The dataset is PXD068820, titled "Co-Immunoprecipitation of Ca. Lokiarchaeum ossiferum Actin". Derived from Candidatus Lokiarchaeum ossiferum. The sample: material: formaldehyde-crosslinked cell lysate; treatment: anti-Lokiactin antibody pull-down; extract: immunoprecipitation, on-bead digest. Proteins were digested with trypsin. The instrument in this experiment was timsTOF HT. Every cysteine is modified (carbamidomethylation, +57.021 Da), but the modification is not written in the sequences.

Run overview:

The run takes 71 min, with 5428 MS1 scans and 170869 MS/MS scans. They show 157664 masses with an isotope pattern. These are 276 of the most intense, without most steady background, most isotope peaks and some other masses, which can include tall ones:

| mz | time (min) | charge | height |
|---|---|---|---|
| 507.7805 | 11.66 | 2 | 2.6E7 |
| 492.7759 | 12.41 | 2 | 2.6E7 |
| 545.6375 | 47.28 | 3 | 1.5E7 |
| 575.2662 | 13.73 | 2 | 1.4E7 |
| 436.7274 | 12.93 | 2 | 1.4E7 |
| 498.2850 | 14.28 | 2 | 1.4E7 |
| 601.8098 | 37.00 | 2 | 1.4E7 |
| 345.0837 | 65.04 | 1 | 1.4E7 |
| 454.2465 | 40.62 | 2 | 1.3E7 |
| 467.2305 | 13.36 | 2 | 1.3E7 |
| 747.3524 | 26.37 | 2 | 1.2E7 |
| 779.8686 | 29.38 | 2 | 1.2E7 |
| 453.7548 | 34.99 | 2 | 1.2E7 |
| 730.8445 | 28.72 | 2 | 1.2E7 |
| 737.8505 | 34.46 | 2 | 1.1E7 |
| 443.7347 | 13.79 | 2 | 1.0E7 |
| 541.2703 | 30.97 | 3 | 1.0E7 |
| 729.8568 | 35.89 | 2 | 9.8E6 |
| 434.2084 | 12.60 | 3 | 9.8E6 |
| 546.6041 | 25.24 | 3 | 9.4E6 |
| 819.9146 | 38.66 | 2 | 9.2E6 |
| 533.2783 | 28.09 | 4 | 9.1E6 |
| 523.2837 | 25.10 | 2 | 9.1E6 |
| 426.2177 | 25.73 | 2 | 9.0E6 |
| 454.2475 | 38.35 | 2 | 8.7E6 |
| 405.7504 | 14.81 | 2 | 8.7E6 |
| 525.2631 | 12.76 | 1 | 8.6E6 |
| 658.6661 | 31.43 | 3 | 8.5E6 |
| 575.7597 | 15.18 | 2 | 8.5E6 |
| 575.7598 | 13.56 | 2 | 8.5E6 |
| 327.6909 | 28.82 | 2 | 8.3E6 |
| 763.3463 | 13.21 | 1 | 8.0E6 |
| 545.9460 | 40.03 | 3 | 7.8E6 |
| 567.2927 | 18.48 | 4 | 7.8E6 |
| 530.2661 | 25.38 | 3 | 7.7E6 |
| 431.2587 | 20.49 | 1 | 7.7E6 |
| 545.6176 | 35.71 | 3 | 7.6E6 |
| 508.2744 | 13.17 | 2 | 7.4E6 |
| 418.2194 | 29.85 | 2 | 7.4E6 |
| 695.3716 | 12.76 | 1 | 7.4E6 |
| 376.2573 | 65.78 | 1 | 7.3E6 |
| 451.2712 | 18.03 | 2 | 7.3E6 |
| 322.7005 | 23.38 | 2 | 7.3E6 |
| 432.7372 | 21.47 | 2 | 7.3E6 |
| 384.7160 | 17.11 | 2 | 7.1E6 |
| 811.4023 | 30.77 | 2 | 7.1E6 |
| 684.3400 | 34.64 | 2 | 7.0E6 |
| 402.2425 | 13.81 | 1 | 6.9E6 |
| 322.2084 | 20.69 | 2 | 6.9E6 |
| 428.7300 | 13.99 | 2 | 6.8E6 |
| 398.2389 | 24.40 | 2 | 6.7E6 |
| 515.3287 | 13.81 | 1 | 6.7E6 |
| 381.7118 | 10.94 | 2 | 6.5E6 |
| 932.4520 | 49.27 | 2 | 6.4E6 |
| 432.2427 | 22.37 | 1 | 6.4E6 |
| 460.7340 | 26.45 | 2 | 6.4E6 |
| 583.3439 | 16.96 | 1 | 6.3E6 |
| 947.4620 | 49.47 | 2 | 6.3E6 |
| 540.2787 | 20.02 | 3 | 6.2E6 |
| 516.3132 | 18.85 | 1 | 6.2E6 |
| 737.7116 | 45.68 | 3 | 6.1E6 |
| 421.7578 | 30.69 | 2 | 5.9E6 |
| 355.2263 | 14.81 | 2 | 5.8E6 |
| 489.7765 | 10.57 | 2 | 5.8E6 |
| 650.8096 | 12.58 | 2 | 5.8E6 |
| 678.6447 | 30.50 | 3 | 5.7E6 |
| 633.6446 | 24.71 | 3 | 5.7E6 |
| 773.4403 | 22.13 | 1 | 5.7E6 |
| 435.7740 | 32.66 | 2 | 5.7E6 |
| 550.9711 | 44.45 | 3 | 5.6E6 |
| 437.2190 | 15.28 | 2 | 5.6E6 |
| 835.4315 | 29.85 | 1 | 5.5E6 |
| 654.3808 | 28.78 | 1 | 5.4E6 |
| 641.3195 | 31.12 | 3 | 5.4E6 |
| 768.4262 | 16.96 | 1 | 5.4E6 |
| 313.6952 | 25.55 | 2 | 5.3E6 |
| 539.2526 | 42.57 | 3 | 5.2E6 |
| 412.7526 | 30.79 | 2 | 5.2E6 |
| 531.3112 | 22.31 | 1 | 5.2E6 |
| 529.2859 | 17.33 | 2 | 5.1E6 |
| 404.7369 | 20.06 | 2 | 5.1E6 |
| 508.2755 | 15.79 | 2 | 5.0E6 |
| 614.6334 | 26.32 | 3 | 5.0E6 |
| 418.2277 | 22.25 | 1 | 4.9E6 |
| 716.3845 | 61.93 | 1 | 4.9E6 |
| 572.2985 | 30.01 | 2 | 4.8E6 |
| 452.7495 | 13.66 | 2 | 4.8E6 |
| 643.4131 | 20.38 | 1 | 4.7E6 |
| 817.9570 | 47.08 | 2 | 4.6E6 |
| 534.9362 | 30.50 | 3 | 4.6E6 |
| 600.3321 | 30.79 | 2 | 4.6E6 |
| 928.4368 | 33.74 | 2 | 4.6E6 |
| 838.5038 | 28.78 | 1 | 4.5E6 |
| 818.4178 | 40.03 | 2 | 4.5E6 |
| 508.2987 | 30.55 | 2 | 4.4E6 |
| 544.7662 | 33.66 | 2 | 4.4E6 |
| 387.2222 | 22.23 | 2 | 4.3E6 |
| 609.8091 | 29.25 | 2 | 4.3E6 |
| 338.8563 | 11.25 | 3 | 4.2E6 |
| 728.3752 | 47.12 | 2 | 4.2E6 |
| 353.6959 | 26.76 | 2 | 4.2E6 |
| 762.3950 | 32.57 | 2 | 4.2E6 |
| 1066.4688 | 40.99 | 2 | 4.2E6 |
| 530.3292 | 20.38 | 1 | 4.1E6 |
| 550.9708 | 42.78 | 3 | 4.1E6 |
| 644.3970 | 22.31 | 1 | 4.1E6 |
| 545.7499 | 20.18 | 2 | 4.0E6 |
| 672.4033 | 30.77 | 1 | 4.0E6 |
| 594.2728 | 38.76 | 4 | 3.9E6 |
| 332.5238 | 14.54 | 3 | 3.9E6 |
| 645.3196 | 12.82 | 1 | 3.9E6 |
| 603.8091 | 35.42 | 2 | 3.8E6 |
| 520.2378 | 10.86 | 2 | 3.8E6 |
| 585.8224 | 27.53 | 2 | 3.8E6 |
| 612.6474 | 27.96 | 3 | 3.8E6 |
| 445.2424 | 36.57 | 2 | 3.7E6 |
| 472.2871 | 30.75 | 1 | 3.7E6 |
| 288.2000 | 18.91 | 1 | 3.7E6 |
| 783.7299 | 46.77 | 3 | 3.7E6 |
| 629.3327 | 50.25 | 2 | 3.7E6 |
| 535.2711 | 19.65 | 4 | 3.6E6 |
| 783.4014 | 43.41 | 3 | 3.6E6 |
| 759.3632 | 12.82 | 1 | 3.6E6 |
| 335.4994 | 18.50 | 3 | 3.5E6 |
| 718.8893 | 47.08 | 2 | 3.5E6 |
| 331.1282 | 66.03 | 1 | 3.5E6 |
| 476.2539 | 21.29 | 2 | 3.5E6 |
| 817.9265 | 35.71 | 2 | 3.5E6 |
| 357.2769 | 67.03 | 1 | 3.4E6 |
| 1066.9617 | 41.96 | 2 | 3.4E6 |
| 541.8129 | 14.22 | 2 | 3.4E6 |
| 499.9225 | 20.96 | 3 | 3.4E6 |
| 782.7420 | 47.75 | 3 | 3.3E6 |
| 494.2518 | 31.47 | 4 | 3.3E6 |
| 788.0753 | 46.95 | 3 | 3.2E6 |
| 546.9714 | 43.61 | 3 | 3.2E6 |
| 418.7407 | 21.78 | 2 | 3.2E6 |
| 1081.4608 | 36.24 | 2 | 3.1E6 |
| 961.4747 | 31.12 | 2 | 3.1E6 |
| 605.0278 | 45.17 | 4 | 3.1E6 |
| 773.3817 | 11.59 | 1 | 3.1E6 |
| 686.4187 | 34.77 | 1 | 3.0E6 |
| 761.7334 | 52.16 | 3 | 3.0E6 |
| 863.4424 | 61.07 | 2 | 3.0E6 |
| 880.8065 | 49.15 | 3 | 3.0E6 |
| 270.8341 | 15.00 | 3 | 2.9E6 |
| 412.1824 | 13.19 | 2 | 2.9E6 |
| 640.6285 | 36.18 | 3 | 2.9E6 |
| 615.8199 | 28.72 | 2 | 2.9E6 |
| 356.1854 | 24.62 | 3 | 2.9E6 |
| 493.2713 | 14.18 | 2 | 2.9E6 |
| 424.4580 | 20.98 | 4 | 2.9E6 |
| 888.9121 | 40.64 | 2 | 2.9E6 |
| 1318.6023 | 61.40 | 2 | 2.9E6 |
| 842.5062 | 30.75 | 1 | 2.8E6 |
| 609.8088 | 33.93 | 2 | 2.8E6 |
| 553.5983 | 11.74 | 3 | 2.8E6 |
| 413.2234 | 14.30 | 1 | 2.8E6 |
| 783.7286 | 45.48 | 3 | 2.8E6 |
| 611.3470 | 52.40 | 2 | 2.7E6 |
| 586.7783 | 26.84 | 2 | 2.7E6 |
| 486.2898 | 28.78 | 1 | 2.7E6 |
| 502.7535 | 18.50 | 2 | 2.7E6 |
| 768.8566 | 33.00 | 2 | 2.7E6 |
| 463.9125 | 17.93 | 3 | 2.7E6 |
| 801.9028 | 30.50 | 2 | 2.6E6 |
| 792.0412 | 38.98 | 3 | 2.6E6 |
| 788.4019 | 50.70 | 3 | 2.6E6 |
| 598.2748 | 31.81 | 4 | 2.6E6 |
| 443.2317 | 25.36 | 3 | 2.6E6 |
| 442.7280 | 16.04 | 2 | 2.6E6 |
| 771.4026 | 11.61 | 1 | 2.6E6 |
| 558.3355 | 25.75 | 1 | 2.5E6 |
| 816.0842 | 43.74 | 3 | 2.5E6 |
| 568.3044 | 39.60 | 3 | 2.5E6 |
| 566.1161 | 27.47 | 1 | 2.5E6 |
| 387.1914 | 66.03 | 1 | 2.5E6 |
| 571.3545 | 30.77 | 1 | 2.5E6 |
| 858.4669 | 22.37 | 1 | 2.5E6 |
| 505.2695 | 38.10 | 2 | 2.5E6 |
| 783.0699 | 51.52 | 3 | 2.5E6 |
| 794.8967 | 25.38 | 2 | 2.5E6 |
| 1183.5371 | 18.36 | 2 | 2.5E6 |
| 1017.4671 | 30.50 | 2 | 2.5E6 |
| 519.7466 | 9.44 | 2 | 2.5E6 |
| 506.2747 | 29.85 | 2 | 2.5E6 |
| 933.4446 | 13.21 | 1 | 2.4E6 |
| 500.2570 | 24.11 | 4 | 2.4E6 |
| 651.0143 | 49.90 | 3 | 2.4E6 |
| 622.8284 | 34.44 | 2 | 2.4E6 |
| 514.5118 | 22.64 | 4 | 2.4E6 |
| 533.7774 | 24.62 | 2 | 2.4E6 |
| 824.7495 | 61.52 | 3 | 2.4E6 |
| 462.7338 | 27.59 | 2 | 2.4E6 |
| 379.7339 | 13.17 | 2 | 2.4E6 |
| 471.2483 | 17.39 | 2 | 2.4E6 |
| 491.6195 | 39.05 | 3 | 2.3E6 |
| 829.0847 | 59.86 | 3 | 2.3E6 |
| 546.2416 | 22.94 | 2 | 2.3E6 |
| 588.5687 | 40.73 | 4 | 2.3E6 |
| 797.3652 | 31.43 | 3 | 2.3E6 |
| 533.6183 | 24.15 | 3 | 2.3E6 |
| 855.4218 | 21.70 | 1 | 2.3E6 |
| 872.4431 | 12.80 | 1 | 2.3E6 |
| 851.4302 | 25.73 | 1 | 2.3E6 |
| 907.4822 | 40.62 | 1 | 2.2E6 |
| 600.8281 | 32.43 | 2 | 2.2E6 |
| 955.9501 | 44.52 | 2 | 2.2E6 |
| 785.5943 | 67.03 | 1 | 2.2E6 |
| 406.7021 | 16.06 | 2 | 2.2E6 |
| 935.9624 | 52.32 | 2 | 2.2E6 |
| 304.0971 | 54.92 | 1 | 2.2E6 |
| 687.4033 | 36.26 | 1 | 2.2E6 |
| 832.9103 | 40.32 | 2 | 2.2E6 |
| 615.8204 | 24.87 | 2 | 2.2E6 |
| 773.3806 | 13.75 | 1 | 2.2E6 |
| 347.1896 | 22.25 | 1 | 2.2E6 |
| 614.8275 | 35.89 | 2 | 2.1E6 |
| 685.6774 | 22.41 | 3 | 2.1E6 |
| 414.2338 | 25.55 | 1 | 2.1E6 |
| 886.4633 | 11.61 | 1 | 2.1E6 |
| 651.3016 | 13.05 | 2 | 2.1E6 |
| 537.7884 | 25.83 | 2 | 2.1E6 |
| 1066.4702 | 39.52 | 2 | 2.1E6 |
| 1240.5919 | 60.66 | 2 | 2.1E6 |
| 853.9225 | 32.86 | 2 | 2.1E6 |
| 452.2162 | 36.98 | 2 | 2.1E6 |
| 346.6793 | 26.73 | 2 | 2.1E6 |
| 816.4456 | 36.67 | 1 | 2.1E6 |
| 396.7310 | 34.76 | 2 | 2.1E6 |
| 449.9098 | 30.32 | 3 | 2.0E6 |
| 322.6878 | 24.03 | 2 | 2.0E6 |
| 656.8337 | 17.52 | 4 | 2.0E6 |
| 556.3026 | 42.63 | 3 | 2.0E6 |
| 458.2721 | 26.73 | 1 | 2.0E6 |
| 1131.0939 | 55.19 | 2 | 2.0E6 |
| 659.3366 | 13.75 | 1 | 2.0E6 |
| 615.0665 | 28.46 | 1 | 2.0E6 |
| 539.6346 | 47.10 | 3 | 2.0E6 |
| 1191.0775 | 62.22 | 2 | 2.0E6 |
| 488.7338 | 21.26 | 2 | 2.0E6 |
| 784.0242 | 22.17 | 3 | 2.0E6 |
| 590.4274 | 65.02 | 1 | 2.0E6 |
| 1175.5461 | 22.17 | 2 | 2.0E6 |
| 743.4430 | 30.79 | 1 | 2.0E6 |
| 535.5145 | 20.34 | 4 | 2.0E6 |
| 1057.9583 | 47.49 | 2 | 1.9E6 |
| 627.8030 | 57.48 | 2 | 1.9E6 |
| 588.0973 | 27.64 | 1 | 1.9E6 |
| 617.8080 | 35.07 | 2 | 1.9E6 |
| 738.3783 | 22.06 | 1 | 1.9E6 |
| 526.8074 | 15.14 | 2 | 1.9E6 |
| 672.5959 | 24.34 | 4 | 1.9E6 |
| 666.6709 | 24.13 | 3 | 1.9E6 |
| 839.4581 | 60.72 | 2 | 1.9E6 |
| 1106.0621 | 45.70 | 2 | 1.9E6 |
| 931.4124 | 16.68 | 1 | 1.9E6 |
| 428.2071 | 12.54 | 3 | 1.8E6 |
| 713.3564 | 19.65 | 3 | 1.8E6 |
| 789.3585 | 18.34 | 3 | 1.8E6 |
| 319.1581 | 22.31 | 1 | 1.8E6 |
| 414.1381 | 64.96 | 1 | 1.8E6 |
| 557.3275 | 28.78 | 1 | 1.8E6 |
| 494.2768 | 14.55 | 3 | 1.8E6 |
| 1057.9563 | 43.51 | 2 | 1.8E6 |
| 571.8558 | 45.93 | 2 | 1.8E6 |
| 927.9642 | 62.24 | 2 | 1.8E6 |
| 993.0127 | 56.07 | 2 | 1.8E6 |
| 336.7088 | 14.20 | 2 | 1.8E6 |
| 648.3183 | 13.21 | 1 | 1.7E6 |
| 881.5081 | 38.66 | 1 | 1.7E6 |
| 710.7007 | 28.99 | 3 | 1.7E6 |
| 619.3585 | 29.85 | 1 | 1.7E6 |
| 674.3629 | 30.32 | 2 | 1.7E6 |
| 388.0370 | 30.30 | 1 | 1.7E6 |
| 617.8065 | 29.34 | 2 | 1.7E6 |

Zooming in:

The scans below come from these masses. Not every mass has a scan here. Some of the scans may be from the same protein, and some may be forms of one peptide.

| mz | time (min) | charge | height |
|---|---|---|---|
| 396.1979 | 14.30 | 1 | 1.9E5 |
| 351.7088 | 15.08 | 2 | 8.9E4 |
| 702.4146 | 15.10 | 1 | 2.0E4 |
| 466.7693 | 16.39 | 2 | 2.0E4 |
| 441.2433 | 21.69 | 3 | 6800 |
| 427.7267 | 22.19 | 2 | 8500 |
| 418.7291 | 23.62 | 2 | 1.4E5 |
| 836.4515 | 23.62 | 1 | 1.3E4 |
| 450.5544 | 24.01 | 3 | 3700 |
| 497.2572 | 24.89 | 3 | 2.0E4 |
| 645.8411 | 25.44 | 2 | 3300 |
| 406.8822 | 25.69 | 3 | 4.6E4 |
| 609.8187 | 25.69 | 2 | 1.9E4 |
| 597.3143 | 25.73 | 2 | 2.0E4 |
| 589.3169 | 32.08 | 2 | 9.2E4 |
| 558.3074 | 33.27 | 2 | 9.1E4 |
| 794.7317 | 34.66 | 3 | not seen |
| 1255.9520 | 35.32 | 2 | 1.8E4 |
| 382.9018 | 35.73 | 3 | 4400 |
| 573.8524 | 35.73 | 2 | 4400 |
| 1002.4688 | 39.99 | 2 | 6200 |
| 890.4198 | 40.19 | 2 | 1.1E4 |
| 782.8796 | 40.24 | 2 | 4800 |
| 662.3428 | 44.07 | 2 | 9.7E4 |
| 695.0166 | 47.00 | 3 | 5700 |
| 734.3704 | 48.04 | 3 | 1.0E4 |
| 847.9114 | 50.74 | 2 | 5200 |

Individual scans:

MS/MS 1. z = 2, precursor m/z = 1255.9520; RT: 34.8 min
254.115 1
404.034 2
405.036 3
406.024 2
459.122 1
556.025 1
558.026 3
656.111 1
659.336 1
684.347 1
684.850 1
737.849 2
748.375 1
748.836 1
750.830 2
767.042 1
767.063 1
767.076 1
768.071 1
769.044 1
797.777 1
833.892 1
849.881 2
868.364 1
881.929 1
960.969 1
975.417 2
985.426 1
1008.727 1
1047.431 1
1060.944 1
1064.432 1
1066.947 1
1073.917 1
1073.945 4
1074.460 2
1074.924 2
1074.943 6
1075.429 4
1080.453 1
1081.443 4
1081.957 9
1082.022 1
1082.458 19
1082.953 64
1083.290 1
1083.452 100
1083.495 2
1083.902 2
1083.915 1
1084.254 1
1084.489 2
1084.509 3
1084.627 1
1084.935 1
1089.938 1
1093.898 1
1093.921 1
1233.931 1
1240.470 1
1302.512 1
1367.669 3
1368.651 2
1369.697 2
What each peak is: nothing assigned
Rank 1: no reliable match

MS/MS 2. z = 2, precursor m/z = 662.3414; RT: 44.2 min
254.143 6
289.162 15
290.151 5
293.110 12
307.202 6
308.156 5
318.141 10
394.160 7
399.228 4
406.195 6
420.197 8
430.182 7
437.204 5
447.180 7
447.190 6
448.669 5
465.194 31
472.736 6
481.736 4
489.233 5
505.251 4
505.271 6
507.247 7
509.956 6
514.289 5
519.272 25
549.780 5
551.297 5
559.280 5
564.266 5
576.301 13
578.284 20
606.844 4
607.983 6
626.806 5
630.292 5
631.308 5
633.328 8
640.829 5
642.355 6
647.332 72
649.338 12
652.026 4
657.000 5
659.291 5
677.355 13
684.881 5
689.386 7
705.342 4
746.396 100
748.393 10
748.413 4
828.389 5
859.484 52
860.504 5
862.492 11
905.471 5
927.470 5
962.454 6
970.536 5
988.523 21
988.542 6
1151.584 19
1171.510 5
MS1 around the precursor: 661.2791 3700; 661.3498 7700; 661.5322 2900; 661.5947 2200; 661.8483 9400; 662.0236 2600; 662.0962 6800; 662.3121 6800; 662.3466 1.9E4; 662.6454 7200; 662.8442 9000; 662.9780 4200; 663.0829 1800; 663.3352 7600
What each peak is:
289.16	y3
308.16	a3
318.14	b3-H2O
394.16	TYE internal
406.20	YEI internal
420.20	y4
437.20	a4
447.19	b4-H2O
465.19	b4
507.25	TYEI internal
519.27	y5
576.30	y10++
578.28	b5
630.29	y6-NH3
647.33	y6
677.36	b6
746.40	y7
859.48	y8
988.52	y9
1151.58	y10
Rank 1: ATYEIVQVMGGR - secure

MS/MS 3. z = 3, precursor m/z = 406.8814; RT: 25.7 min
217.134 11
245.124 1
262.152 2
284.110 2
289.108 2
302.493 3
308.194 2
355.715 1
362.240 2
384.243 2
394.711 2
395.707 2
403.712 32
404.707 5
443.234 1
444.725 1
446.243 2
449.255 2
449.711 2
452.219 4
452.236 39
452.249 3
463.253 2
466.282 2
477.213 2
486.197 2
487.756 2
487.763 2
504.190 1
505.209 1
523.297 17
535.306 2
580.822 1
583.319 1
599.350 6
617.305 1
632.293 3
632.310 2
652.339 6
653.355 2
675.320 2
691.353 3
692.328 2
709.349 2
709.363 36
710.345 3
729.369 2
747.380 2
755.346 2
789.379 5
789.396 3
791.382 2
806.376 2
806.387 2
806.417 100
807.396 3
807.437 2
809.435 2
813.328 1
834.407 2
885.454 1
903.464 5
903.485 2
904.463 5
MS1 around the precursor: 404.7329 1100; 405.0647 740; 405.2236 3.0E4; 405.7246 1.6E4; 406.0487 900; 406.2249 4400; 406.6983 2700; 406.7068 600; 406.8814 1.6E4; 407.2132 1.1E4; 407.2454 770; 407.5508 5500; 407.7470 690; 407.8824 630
What each peak is:
217.13	a2
262.15	y4++
394.71	y7-H2O++
403.71	y7++
443.23	y8-H2O++
449.26	y3-NH3
452.24	y8++
466.28	y3
487.76	y9++
523.30	y4
652.34	y5
691.35	y6-H2O
692.33	y6-NH3
709.36	y6
789.40	y7-NH3
806.42	y7
885.45	y8-H2O
903.46	y8
904.46	y8 M+1
Rank 1: MIAPPGEGYKR - secure

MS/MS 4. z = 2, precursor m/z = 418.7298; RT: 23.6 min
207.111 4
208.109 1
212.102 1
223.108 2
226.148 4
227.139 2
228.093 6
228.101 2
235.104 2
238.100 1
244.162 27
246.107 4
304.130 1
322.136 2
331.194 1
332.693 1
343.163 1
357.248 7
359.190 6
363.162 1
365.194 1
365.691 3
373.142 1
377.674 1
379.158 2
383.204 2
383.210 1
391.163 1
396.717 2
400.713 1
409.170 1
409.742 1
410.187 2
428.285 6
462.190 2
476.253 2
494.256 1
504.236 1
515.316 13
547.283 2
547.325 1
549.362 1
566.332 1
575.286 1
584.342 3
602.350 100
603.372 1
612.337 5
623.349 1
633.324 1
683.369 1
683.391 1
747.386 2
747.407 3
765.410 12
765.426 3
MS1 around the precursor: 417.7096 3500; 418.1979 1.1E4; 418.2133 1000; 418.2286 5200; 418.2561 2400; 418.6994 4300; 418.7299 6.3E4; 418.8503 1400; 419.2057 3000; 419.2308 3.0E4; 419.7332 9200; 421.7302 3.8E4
What each peak is:
207.11	a2
227.14	y2-NH3
235.10	b2
244.16	y2
246.11	SSA internal
304.13	b3-H2O
322.14	b3
357.25	y3
359.19	SSAL internal
383.21	y7++
391.16	b4-H2O
409.17	b4
428.29	y4
462.19	b5-H2O
515.32	y5
575.29	b6-H2O
584.34	y6-H2O
602.35	y6
747.41	y7-H2O
765.41	y7
Rank 1: AYSSALPK - secure

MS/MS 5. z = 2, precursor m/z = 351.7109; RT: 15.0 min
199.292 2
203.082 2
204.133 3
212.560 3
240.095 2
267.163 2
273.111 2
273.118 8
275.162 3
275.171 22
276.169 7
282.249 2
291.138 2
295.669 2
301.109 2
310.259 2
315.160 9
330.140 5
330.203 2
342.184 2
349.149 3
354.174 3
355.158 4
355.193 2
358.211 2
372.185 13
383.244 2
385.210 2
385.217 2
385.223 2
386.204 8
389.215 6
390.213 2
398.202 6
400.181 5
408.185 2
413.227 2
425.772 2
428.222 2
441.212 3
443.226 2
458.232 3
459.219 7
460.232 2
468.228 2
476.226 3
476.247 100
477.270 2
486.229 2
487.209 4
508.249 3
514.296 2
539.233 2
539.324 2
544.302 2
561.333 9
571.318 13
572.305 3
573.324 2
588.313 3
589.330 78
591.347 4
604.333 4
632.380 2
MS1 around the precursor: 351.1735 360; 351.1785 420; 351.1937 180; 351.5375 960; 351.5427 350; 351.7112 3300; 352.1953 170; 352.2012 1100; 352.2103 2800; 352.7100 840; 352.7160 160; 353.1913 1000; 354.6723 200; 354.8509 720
What each peak is:
204.13	y2
273.12	SNA internal
275.17	y3
330.14	SNAG internal
372.19	y4-NH3
386.20	LSNA internal
389.22	y4
458.23	y5-H2O
459.22	y5-NH3
476.25	y5
571.32	y6-H2O
572.31	y6-NH3
589.33	y6
Rank 1: LLSNAGK - secure

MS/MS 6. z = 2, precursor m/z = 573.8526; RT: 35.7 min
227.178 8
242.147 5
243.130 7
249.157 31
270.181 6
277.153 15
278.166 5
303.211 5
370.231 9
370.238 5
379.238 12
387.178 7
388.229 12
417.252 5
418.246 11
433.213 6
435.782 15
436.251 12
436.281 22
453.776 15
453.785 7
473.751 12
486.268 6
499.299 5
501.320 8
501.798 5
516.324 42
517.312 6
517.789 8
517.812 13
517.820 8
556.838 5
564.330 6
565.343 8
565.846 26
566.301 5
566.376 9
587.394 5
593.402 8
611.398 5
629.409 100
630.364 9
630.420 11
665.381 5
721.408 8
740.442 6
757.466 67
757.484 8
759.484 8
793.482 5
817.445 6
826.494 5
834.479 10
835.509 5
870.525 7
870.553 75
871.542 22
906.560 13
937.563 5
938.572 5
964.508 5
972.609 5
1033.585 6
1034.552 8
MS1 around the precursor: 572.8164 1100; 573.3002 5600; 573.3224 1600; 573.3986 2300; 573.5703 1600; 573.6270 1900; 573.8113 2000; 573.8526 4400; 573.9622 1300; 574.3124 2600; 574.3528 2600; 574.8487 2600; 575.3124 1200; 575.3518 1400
What each peak is:
242.15	IQ internal
249.16	a2
277.15	b2
303.21	y2
379.24	y6++
417.25	y3
435.78	y7++
499.30	y4-NH3
516.32	y4
517.31	y8++
565.34	precursor-NH3++
629.41	y5
740.44	y6-NH3
757.47	y6
870.55	y7
Rank 1: LYIQLVNRK - secure

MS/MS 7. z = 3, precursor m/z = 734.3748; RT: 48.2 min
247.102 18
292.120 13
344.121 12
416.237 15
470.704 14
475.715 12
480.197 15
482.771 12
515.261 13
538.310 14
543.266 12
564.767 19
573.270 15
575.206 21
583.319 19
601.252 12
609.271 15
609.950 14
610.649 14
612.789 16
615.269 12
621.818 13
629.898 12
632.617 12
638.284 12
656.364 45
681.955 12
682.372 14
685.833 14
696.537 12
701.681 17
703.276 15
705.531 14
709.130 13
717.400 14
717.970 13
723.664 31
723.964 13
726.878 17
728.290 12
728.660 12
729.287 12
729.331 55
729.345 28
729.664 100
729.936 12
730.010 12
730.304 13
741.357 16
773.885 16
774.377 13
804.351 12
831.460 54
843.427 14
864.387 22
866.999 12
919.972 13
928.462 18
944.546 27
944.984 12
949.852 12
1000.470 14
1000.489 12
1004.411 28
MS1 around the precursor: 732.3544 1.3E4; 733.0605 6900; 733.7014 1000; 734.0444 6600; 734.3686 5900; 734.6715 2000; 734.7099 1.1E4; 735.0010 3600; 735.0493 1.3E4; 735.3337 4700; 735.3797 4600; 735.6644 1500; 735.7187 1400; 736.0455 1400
What each peak is:
416.24	y7++
564.77	b10++
656.36	b6
685.83	b12++
831.46	y7
944.55	y8
Rank 1: GIKEDLPMDEEINDIQLTK - probable

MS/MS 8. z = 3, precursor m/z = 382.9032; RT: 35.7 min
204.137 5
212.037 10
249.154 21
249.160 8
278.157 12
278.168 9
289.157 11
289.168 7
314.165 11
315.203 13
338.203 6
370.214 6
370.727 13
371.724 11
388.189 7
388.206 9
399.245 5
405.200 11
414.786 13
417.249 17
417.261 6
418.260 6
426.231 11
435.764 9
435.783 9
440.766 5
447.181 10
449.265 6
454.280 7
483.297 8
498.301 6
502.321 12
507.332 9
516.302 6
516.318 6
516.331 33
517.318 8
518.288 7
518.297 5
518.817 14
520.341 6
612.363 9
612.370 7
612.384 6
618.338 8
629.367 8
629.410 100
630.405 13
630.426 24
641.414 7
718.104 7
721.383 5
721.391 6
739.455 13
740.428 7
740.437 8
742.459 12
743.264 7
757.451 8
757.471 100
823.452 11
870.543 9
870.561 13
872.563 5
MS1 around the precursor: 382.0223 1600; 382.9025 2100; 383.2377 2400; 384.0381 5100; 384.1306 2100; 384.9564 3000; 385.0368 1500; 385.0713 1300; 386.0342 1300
Same neutral mass as scan 6, in a different charge state and at about the same time. Recurring here: that scan's y3, y4, y5, y6, y7, y7++ and y8++.
What each peak is:
249.16	a2
315.20	y5++
370.73	y6-NH3++
399.25	y3-H2O
417.26	y3
435.78	y7++
516.33	y4
517.32	y8++
518.30	b4
612.38	y5-NH3
629.41	y5
740.44	y6-NH3
757.47	y6
870.54	y7
Rank 1: LYIQLVNRK - secure

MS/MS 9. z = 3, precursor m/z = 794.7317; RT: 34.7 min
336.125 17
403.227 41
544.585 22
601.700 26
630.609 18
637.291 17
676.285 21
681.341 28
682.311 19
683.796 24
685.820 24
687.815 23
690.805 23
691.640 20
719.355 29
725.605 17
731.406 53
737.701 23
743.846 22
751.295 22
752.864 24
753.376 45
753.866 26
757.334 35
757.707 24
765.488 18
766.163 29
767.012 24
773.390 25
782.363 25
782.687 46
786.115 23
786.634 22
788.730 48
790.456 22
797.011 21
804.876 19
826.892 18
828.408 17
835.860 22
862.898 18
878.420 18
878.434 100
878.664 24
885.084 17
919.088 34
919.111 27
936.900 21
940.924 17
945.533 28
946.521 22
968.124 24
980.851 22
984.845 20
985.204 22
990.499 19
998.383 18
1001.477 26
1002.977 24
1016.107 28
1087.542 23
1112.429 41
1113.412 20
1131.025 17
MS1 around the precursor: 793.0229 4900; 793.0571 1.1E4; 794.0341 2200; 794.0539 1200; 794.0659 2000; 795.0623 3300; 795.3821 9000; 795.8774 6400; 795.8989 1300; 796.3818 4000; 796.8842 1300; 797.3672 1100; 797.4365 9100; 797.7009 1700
What each peak is:
403.23	y4
683.80	b12++
731.41	y8
752.86	y15++
773.39	precursor-CH4SO+++
878.43	b8
945.53	y10
Rank 1: IHKGETPDPM(ox)DEATLAVSAAQGK - outside chance

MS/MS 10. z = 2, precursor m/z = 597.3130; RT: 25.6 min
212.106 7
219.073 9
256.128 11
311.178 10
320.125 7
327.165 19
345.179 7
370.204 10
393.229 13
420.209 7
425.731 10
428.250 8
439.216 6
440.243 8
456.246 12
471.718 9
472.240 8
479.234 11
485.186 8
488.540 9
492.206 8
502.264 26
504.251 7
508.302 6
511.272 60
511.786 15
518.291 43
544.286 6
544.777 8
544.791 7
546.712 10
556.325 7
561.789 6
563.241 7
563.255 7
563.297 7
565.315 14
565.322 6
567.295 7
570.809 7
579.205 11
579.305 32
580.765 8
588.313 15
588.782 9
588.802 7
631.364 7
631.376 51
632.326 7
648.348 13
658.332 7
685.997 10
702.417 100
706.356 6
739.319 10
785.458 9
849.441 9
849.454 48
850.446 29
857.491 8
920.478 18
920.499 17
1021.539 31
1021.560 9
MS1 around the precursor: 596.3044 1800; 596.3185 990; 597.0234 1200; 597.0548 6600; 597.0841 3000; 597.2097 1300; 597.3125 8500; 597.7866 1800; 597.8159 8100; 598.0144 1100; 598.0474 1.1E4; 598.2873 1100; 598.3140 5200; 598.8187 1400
What each peak is:
256.13	b3-H2O
327.17	b4-H2O
345.18	b4
492.21	b5
502.26	y10-H2O++
511.27	y10++
518.29	y5
561.79	y11++
563.26	b6
565.32	precursor-CH4SO++
588.31	precursor-H2O++
588.80	precursor-NH3++
631.38	y6
658.33	b7-H2O
702.42	y7
785.46	y8-CH4SO
849.45	y8
920.48	y9
1021.54	y10
Rank 1: ATTAM(ox)AIGSNIK - secure

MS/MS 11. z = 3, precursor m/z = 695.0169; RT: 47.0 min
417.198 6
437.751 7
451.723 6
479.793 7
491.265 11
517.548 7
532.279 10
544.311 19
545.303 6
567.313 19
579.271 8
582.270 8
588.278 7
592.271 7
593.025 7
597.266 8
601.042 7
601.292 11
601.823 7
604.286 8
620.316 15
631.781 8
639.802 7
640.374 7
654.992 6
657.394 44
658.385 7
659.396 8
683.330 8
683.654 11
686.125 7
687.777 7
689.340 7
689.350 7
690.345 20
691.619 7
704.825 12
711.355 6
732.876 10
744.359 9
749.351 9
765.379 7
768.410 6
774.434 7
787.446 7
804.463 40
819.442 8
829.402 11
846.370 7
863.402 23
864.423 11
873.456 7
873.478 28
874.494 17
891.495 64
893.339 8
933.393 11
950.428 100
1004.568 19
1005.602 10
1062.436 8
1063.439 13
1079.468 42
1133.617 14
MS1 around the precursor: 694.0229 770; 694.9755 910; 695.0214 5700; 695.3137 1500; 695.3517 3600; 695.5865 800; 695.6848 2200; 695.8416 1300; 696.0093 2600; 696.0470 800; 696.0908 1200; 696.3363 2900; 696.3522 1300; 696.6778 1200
What each peak is:
417.20	SLES internal
491.27	y4
544.31	b5
567.31	b10++
601.82	b11-H2O++
620.32	y5
631.78	y11-NH3++
640.37	b6-NH3
657.39	b6
689.34	precursor-NH3+++
704.83	y12-H2O++
749.35	y6
787.45	b7-NH3
804.46	b7
846.37	y7-NH3
863.40	y7
873.48	b8-H2O
891.50	b8
933.39	y8-NH3
950.43	y8
1004.57	b9
1062.44	y9-NH3
1079.47	y9
1133.62	b10
Rank 1: KLTNSLFSLESNEENVMK - secure

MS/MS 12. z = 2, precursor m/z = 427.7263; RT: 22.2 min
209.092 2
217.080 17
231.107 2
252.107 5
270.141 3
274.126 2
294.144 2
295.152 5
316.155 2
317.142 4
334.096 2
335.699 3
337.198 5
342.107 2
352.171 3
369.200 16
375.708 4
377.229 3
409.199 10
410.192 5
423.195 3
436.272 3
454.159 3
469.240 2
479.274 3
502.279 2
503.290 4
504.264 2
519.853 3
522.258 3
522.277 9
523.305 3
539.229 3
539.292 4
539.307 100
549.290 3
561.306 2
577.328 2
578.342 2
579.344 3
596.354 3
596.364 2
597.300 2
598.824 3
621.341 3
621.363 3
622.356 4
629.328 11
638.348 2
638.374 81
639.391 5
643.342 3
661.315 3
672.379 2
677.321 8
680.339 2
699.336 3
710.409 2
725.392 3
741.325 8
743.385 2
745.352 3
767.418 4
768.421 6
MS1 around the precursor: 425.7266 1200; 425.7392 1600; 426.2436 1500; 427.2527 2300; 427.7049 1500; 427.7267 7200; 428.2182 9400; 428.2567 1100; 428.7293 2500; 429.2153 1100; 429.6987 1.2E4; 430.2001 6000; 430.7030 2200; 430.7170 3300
What each peak is:
217.08	b2
252.11	GGH internal
295.15	y2-NH3
316.16	b3
352.17	y3-NH3
369.20	y3
409.20	y4-NH3
522.28	y5-NH3
539.31	y5
638.37	y6
680.34	b7
767.42	y7
Rank 1: SEVLGGHR - secure

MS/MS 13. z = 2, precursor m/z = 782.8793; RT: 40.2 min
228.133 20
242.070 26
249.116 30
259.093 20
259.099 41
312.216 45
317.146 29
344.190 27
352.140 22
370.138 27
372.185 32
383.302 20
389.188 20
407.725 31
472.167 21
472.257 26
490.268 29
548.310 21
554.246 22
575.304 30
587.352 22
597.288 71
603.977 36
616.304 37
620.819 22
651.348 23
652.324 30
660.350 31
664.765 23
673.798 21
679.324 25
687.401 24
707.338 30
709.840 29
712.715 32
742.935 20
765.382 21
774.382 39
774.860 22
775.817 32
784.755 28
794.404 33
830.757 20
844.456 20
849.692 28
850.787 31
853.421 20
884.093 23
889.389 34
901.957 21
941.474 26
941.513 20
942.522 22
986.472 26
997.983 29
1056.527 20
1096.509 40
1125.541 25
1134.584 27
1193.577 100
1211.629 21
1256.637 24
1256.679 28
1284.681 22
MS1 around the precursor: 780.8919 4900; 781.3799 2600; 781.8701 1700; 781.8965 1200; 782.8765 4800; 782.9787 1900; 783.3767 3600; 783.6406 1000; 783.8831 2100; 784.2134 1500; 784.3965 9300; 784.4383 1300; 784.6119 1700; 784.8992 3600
What each peak is:
259.10	b3
344.19	a4
372.19	b4
597.29	y10++
765.38	y6
1096.51	y9
1193.58	y10
Rank 1: NSGIPTETDFINEK - probable

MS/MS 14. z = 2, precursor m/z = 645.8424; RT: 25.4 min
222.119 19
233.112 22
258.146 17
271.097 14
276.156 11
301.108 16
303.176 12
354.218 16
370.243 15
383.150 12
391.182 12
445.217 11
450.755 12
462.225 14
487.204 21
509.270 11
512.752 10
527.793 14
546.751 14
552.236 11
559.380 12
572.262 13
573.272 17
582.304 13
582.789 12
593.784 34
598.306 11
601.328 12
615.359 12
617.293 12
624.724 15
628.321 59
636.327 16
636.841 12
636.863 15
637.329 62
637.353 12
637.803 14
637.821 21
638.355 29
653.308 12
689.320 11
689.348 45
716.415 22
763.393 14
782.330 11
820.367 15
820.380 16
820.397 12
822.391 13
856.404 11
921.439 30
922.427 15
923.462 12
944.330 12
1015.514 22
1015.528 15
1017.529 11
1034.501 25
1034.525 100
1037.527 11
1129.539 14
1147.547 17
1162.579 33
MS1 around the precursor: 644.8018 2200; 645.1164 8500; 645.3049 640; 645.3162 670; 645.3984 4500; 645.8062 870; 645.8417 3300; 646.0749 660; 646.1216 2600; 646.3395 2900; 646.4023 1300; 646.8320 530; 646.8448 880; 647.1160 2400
What each peak is:
258.15	y2-H2O
276.16	y2
370.24	b3
391.18	y3
450.76	b8++
462.23	y4
573.27	y10-NH3++
636.84	precursor-H2O++
637.33	precursor-NH3++
689.35	y6
820.38	y7
921.44	y8
1015.53	b9
1034.53	y9
1162.58	y10
Rank 1: KQITMLNADEK - secure

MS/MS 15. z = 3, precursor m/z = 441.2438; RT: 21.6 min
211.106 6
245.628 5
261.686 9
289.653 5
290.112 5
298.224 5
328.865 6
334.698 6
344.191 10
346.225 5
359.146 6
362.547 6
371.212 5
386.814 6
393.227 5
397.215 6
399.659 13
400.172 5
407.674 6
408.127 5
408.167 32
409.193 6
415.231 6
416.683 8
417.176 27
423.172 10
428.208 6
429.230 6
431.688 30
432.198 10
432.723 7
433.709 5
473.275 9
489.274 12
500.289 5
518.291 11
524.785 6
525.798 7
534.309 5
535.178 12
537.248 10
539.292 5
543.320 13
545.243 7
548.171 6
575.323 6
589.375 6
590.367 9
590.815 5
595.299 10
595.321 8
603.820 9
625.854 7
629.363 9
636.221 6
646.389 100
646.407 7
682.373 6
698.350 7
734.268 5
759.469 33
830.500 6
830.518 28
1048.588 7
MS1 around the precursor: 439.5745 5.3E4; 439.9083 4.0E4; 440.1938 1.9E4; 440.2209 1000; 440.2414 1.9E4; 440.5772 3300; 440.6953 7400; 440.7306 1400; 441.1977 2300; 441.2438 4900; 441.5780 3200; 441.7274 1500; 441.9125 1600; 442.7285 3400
Compared with scan 10, the neutral mass is about 128.10 Da heavier. Shifted by that mass, divided by the ion's charge: scan 10's y5 to 646.39 (y6 here), y6 to 759.47 (y7 here), y7 to 830.52 (y8 here), y9 to 1048.59 (y10 here), y10++ to 575.32 (y11++ here).
What each peak is:
489.27	y9++
524.79	y10++
543.32	y11-CH4SO++
545.24	b6-H2O
575.32	y11++
589.38	y5
625.85	y12++
629.36	y6-NH3
646.39	y6
759.47	y7
830.52	y8
1048.59	y10
Rank 1: ATTAM(ox)AIGSNIKK - secure

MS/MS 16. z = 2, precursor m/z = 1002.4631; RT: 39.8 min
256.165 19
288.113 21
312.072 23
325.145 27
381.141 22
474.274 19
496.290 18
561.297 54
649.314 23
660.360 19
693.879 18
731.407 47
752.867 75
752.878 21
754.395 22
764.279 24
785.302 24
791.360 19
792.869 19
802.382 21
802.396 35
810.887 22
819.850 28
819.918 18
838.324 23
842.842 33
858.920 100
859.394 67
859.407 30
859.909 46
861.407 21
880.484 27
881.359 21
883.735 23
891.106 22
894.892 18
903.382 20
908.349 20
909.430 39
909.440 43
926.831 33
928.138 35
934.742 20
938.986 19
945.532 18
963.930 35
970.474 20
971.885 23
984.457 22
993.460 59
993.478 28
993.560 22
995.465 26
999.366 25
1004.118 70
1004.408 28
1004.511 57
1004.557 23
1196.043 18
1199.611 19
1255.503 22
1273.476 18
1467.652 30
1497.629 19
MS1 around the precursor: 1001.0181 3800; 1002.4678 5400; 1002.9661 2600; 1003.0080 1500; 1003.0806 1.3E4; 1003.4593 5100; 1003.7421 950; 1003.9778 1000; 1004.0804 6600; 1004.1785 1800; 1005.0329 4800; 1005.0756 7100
What each peak is:
474.27	y5
561.30	y6
660.36	y7
731.41	y8
752.87	y15++
858.92	y17++
909.43	y18++
945.53	y10
993.46	precursor-H2O++
1255.50	b12-H2O
Rank 1: GETPDPM(ox)DEATLAVSAAQGK - probable

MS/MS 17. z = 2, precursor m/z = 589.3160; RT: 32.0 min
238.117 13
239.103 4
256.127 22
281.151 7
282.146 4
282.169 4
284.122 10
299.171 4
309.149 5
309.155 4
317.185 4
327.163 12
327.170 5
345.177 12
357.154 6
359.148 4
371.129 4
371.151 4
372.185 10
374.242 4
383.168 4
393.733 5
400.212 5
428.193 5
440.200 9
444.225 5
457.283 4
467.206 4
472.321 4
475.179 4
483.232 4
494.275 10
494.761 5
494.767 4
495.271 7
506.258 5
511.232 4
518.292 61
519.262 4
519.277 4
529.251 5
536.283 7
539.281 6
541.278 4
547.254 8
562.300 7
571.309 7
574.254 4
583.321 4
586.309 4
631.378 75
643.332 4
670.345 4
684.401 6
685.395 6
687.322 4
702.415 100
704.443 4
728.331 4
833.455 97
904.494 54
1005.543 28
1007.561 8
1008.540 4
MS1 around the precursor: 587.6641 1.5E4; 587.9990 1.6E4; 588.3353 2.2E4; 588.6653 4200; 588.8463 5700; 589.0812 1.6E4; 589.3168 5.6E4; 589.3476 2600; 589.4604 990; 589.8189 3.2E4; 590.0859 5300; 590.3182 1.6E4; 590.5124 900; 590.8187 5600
Against scan 10, the neutral mass is about 15.99 Da lighter. Recurring here: that scan's b4, y5, y6 and y7. Shifted by that mass: scan 10's b6 to 547.25, y8 to 833.46, y9 to 904.49, y10 to 1005.54.
What each peak is:
256.13	b3-H2O
317.19	a4
327.16	b4-H2O
345.18	b4
372.19	IGSN internal
374.24	y3
494.28	y10-H2O++
494.76	y10-NH3++
518.29	y5
519.26	a6
529.25	b6-H2O
547.25	b6
631.38	y6
684.40	y7-H2O
685.40	y7-NH3
702.42	y7
833.46	y8
904.49	y9
1005.54	y10
Rank 1: ATTAMAIGSNIK - secure

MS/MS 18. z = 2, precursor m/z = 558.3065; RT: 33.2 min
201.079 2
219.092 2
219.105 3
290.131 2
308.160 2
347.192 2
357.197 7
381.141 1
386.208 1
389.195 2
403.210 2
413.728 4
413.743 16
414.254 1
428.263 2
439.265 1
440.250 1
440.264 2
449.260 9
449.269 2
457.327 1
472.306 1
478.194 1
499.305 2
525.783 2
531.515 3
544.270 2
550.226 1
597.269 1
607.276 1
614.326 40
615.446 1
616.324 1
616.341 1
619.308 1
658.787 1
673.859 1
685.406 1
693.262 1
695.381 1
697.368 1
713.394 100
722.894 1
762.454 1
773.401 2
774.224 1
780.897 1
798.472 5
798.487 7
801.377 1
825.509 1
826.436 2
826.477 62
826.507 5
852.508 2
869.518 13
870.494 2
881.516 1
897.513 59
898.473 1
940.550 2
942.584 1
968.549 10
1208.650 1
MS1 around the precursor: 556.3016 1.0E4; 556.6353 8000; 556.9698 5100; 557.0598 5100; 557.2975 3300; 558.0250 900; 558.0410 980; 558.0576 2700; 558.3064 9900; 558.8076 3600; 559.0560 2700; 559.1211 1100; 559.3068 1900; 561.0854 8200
What each peak is:
290.13	y3
357.20	b7++
413.74	b8++
428.26	b4
440.25	b9-H2O++
449.26	b9++
499.31	b5
614.33	b6
695.38	b7-H2O
713.39	b7
798.49	a8
826.48	b8
869.52	a9
897.51	b9
940.55	a10
968.55	b10
Rank 1: RVTAADVIAAE - secure

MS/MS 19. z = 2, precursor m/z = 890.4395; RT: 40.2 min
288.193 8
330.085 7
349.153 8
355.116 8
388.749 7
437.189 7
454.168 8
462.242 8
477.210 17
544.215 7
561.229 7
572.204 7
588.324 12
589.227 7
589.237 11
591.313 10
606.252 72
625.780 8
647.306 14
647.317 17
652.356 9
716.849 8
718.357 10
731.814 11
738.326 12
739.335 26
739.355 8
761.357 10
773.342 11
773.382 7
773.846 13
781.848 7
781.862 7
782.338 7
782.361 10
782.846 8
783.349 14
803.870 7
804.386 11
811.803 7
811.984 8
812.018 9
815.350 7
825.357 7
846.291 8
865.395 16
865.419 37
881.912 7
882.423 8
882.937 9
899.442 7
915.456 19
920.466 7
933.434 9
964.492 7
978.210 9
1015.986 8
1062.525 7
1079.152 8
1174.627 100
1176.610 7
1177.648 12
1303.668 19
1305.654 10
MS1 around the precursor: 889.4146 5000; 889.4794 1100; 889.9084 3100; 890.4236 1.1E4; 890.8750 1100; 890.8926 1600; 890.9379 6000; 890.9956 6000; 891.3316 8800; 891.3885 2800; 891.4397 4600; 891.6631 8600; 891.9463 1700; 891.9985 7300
What each peak is:
349.15	b3
477.21	b4
589.23	b5-NH3
606.25	b5
647.31	y6
718.36	y7
773.38	y14++
865.42	y8
881.91	precursor-NH3++
915.46	b8
964.49	y9
1062.53	b9
1174.63	y11
1303.67	y12
Rank 1: YANQEPIVFANASAER - secure

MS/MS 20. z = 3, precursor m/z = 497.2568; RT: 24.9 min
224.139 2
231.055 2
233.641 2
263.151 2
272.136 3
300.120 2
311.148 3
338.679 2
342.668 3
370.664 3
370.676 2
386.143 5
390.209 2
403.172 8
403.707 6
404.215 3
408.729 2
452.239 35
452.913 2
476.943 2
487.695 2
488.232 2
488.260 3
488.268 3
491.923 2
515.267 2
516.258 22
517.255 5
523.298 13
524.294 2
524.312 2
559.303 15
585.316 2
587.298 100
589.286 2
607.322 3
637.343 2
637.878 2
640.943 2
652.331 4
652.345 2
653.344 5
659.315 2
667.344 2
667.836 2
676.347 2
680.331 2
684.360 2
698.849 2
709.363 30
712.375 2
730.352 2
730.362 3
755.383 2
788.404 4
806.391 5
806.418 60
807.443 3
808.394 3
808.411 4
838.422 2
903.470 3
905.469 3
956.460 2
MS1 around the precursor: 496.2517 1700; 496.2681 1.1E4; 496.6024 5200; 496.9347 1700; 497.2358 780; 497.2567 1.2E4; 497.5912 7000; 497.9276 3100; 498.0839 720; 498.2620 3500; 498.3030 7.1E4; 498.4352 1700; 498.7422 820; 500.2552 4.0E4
Against scan 3, the neutral mass is about 271.13 Da heavier. Shared peaks include that scan's y4, y5, y6, y7, y7++, y8 and y8++.
What each peak is:
233.64	y3++
272.14	b2
386.14	b3-NH3
403.17	b3
403.71	y7++
452.24	y8++
488.27	a4
516.26	b4
523.30	y4
559.30	a5
587.30	b5
652.35	y5
684.36	b6
709.36	y6
788.40	y7-H2O
806.42	y7
838.42	b8
903.47	y8
Rank 1: DRMIAPPGEGYKR - secure

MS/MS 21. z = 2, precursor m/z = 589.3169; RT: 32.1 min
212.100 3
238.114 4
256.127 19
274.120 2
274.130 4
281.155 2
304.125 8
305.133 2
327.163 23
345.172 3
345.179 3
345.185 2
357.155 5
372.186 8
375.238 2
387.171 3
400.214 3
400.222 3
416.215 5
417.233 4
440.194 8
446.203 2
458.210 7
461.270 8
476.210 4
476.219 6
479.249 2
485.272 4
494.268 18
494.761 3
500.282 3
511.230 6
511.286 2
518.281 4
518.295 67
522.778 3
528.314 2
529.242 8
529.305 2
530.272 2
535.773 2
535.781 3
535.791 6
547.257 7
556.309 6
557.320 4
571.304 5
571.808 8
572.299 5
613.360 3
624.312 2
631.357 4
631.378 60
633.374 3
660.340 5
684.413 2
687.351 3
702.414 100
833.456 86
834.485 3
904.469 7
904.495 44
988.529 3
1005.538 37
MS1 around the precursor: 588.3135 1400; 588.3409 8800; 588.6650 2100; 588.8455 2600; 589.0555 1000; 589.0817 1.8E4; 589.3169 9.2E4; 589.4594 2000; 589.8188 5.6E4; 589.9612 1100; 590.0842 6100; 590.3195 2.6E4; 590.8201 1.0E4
The same precursor as scan 17 and at about the same time. Shared peaks include that scan's b4, b6, y5, y6, y7, y8, y9 and y10.
What each peak is:
256.13	b3-H2O
327.16	b4-H2O
345.18	b4
372.19	IGSN internal
417.23	y8++
458.21	b5-H2O
461.27	y4
476.22	b5
494.27	y10-H2O++
494.76	y10-NH3++
500.28	y5-H2O
518.30	y5
529.24	b6-H2O
547.26	b6
631.38	y6
660.34	b7
684.41	y7-H2O
702.41	y7
833.46	y8
904.50	y9
1005.54	y10
Rank 1: ATTAMAIGSNIK - secure

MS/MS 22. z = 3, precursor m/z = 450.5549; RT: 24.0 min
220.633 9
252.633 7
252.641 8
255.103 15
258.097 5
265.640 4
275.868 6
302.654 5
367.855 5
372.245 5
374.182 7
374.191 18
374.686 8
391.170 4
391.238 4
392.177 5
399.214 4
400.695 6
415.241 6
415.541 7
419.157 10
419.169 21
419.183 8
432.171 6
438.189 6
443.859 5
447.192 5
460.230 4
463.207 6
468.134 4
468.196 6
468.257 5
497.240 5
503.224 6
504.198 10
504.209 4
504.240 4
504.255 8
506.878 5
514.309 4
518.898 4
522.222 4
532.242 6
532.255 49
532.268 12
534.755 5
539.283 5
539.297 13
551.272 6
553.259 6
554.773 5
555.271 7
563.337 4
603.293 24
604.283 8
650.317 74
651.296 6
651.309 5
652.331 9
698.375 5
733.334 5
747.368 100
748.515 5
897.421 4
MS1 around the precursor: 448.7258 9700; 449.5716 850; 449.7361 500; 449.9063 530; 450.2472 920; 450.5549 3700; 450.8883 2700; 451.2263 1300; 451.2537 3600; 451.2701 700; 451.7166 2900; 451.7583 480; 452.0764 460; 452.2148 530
What each peak is:
374.19	y7++
391.17	a3
400.70	y8-H2O++
419.17	b3
468.26	b4-CH4SO
504.21	PGEGY internal
532.26	b4
539.30	b5-CH4SO
553.26	y5
603.29	b5
650.32	y6
747.37	y7
Rank 1: DRM(ox)IAPPGEGYK - probable

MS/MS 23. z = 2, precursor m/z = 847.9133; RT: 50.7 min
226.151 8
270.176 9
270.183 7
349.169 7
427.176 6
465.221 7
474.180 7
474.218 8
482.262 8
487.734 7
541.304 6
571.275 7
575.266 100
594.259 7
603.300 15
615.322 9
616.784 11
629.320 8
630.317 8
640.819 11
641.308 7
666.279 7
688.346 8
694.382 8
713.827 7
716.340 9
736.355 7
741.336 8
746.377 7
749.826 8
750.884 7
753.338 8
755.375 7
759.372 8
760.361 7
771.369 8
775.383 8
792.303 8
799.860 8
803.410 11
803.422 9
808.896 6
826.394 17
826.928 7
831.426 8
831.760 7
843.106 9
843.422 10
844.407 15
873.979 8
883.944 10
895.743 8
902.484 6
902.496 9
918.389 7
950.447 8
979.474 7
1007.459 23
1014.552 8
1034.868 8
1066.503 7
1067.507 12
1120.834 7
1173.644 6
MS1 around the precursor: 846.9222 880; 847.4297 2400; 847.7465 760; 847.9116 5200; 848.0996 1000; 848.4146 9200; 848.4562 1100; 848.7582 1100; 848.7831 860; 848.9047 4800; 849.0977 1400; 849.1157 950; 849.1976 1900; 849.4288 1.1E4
What each peak is:
270.18	b2
349.17	y3
474.18	EESQ internal
482.26	b4-H2O
575.27	y5
629.32	b5
688.35	y6
716.34	b6
826.39	b7-H2O
844.41	b7
979.47	y8
1007.46	b8
1066.50	y9
Rank 1: (carb)-IITEESQYLPESDK - probable

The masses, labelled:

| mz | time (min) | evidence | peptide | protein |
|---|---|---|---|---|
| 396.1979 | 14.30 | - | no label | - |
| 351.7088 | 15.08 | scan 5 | LLSNAGK | Crotonobetainyl-CoA reductase (A0ABY6HW85) |
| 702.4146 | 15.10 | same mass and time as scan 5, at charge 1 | LLSNAGK | Crotonobetainyl-CoA reductase (A0ABY6HW85) |
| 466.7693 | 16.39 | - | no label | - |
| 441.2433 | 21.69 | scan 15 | ATTAM(ox)AIGSNIKK | Crotonobetainyl-CoA reductase (A0ABY6HW85) |
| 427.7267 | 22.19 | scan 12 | SEVLGGHR | Crotonobetainyl-CoA reductase (A0ABY6HW85) |
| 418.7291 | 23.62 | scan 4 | AYSSALPK | Crotonobetainyl-CoA reductase (A0ABY6HW85) |
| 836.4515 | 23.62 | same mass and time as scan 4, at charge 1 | AYSSALPK | Crotonobetainyl-CoA reductase (A0ABY6HW85) |
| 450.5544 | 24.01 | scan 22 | DRM(ox)IAPPGEGYK | Crotonobetainyl-CoA reductase (A0ABY6HW85) |
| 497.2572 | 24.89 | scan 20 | DRMIAPPGEGYKR | Crotonobetainyl-CoA reductase (A0ABY6HW85) |
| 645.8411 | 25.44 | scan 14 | KQITMLNADEK | Uncharacterized protein (A0ABY6HVR2) |
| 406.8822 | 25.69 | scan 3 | MIAPPGEGYKR | Crotonobetainyl-CoA reductase (A0ABY6HW85) |
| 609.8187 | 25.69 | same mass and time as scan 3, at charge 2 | MIAPPGEGYKR | Crotonobetainyl-CoA reductase (A0ABY6HW85) |
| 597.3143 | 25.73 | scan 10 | ATTAM(ox)AIGSNIK | Crotonobetainyl-CoA reductase (A0ABY6HW85) |
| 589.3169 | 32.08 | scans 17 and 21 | ATTAMAIGSNIK | Crotonobetainyl-CoA reductase (A0ABY6HW85) |
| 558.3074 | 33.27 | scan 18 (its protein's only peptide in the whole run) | RVTAADVIAAE | Transcription factor CBF/NF-Y/archaeal histone domain-containing protein (A0ABY6HQ75) (rests on one peptide) |
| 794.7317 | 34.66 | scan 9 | IHKGETPDPM(ox)DEATLAVSAAQGK (only a guess) | Crotonobetainyl-CoA reductase (A0ABY6HW85), if the peptide is right |
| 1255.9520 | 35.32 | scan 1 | no label | - |
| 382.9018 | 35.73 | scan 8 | LYIQLVNRK | Uncharacterized protein (A0ABY6HSZ6) |
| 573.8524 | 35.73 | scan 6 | LYIQLVNRK | Uncharacterized protein (A0ABY6HSZ6) |
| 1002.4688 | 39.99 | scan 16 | GETPDPM(ox)DEATLAVSAAQGK | Crotonobetainyl-CoA reductase (A0ABY6HW85) |
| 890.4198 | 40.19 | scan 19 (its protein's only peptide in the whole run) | YANQEPIVFANASAER | rpl13 (rests on one peptide) |
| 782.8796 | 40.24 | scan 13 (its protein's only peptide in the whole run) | NSGIPTETDFINEK | Class I SAM-dependent methyltransferase (A0ABY6HX06) (rests on one peptide) |
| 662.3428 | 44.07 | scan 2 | ATYEIVQVMGGR | Crotonobetainyl-CoA reductase (A0ABY6HW85) |
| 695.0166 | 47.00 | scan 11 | KLTNSLFSLESNEENVMK | Uncharacterized protein (A0ABY6HSZ6) |
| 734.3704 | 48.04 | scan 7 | GIKEDLPMDEEINDIQLTK | Uncharacterized protein (A0ABY6HSZ6) |
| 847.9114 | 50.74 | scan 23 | (carb)-IITEESQYLPESDK | Crotonobetainyl-CoA reductase (A0ABY6HW85) |

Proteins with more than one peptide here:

- Scans 2, 3, 4, 5, 10, 12, 15, 16, 17, 20, 21, 22 and 23: 11 peptides of Crotonobetainyl-CoA reductase (NEF87_003131, A0ABY6HW85). These scans cover residues 250-262, 345-364, 374-385, 407-414, 427-439, 462-475 and 499-513 of its 521 residues. Scan 9 may belong here too.
- Scans 6, 7, 8 and 11: 3 peptides of Uncharacterized protein (NEF87_002918, A0ABY6HSZ6). These scans cover residues 2-38 and 67-75 of its 211 residues.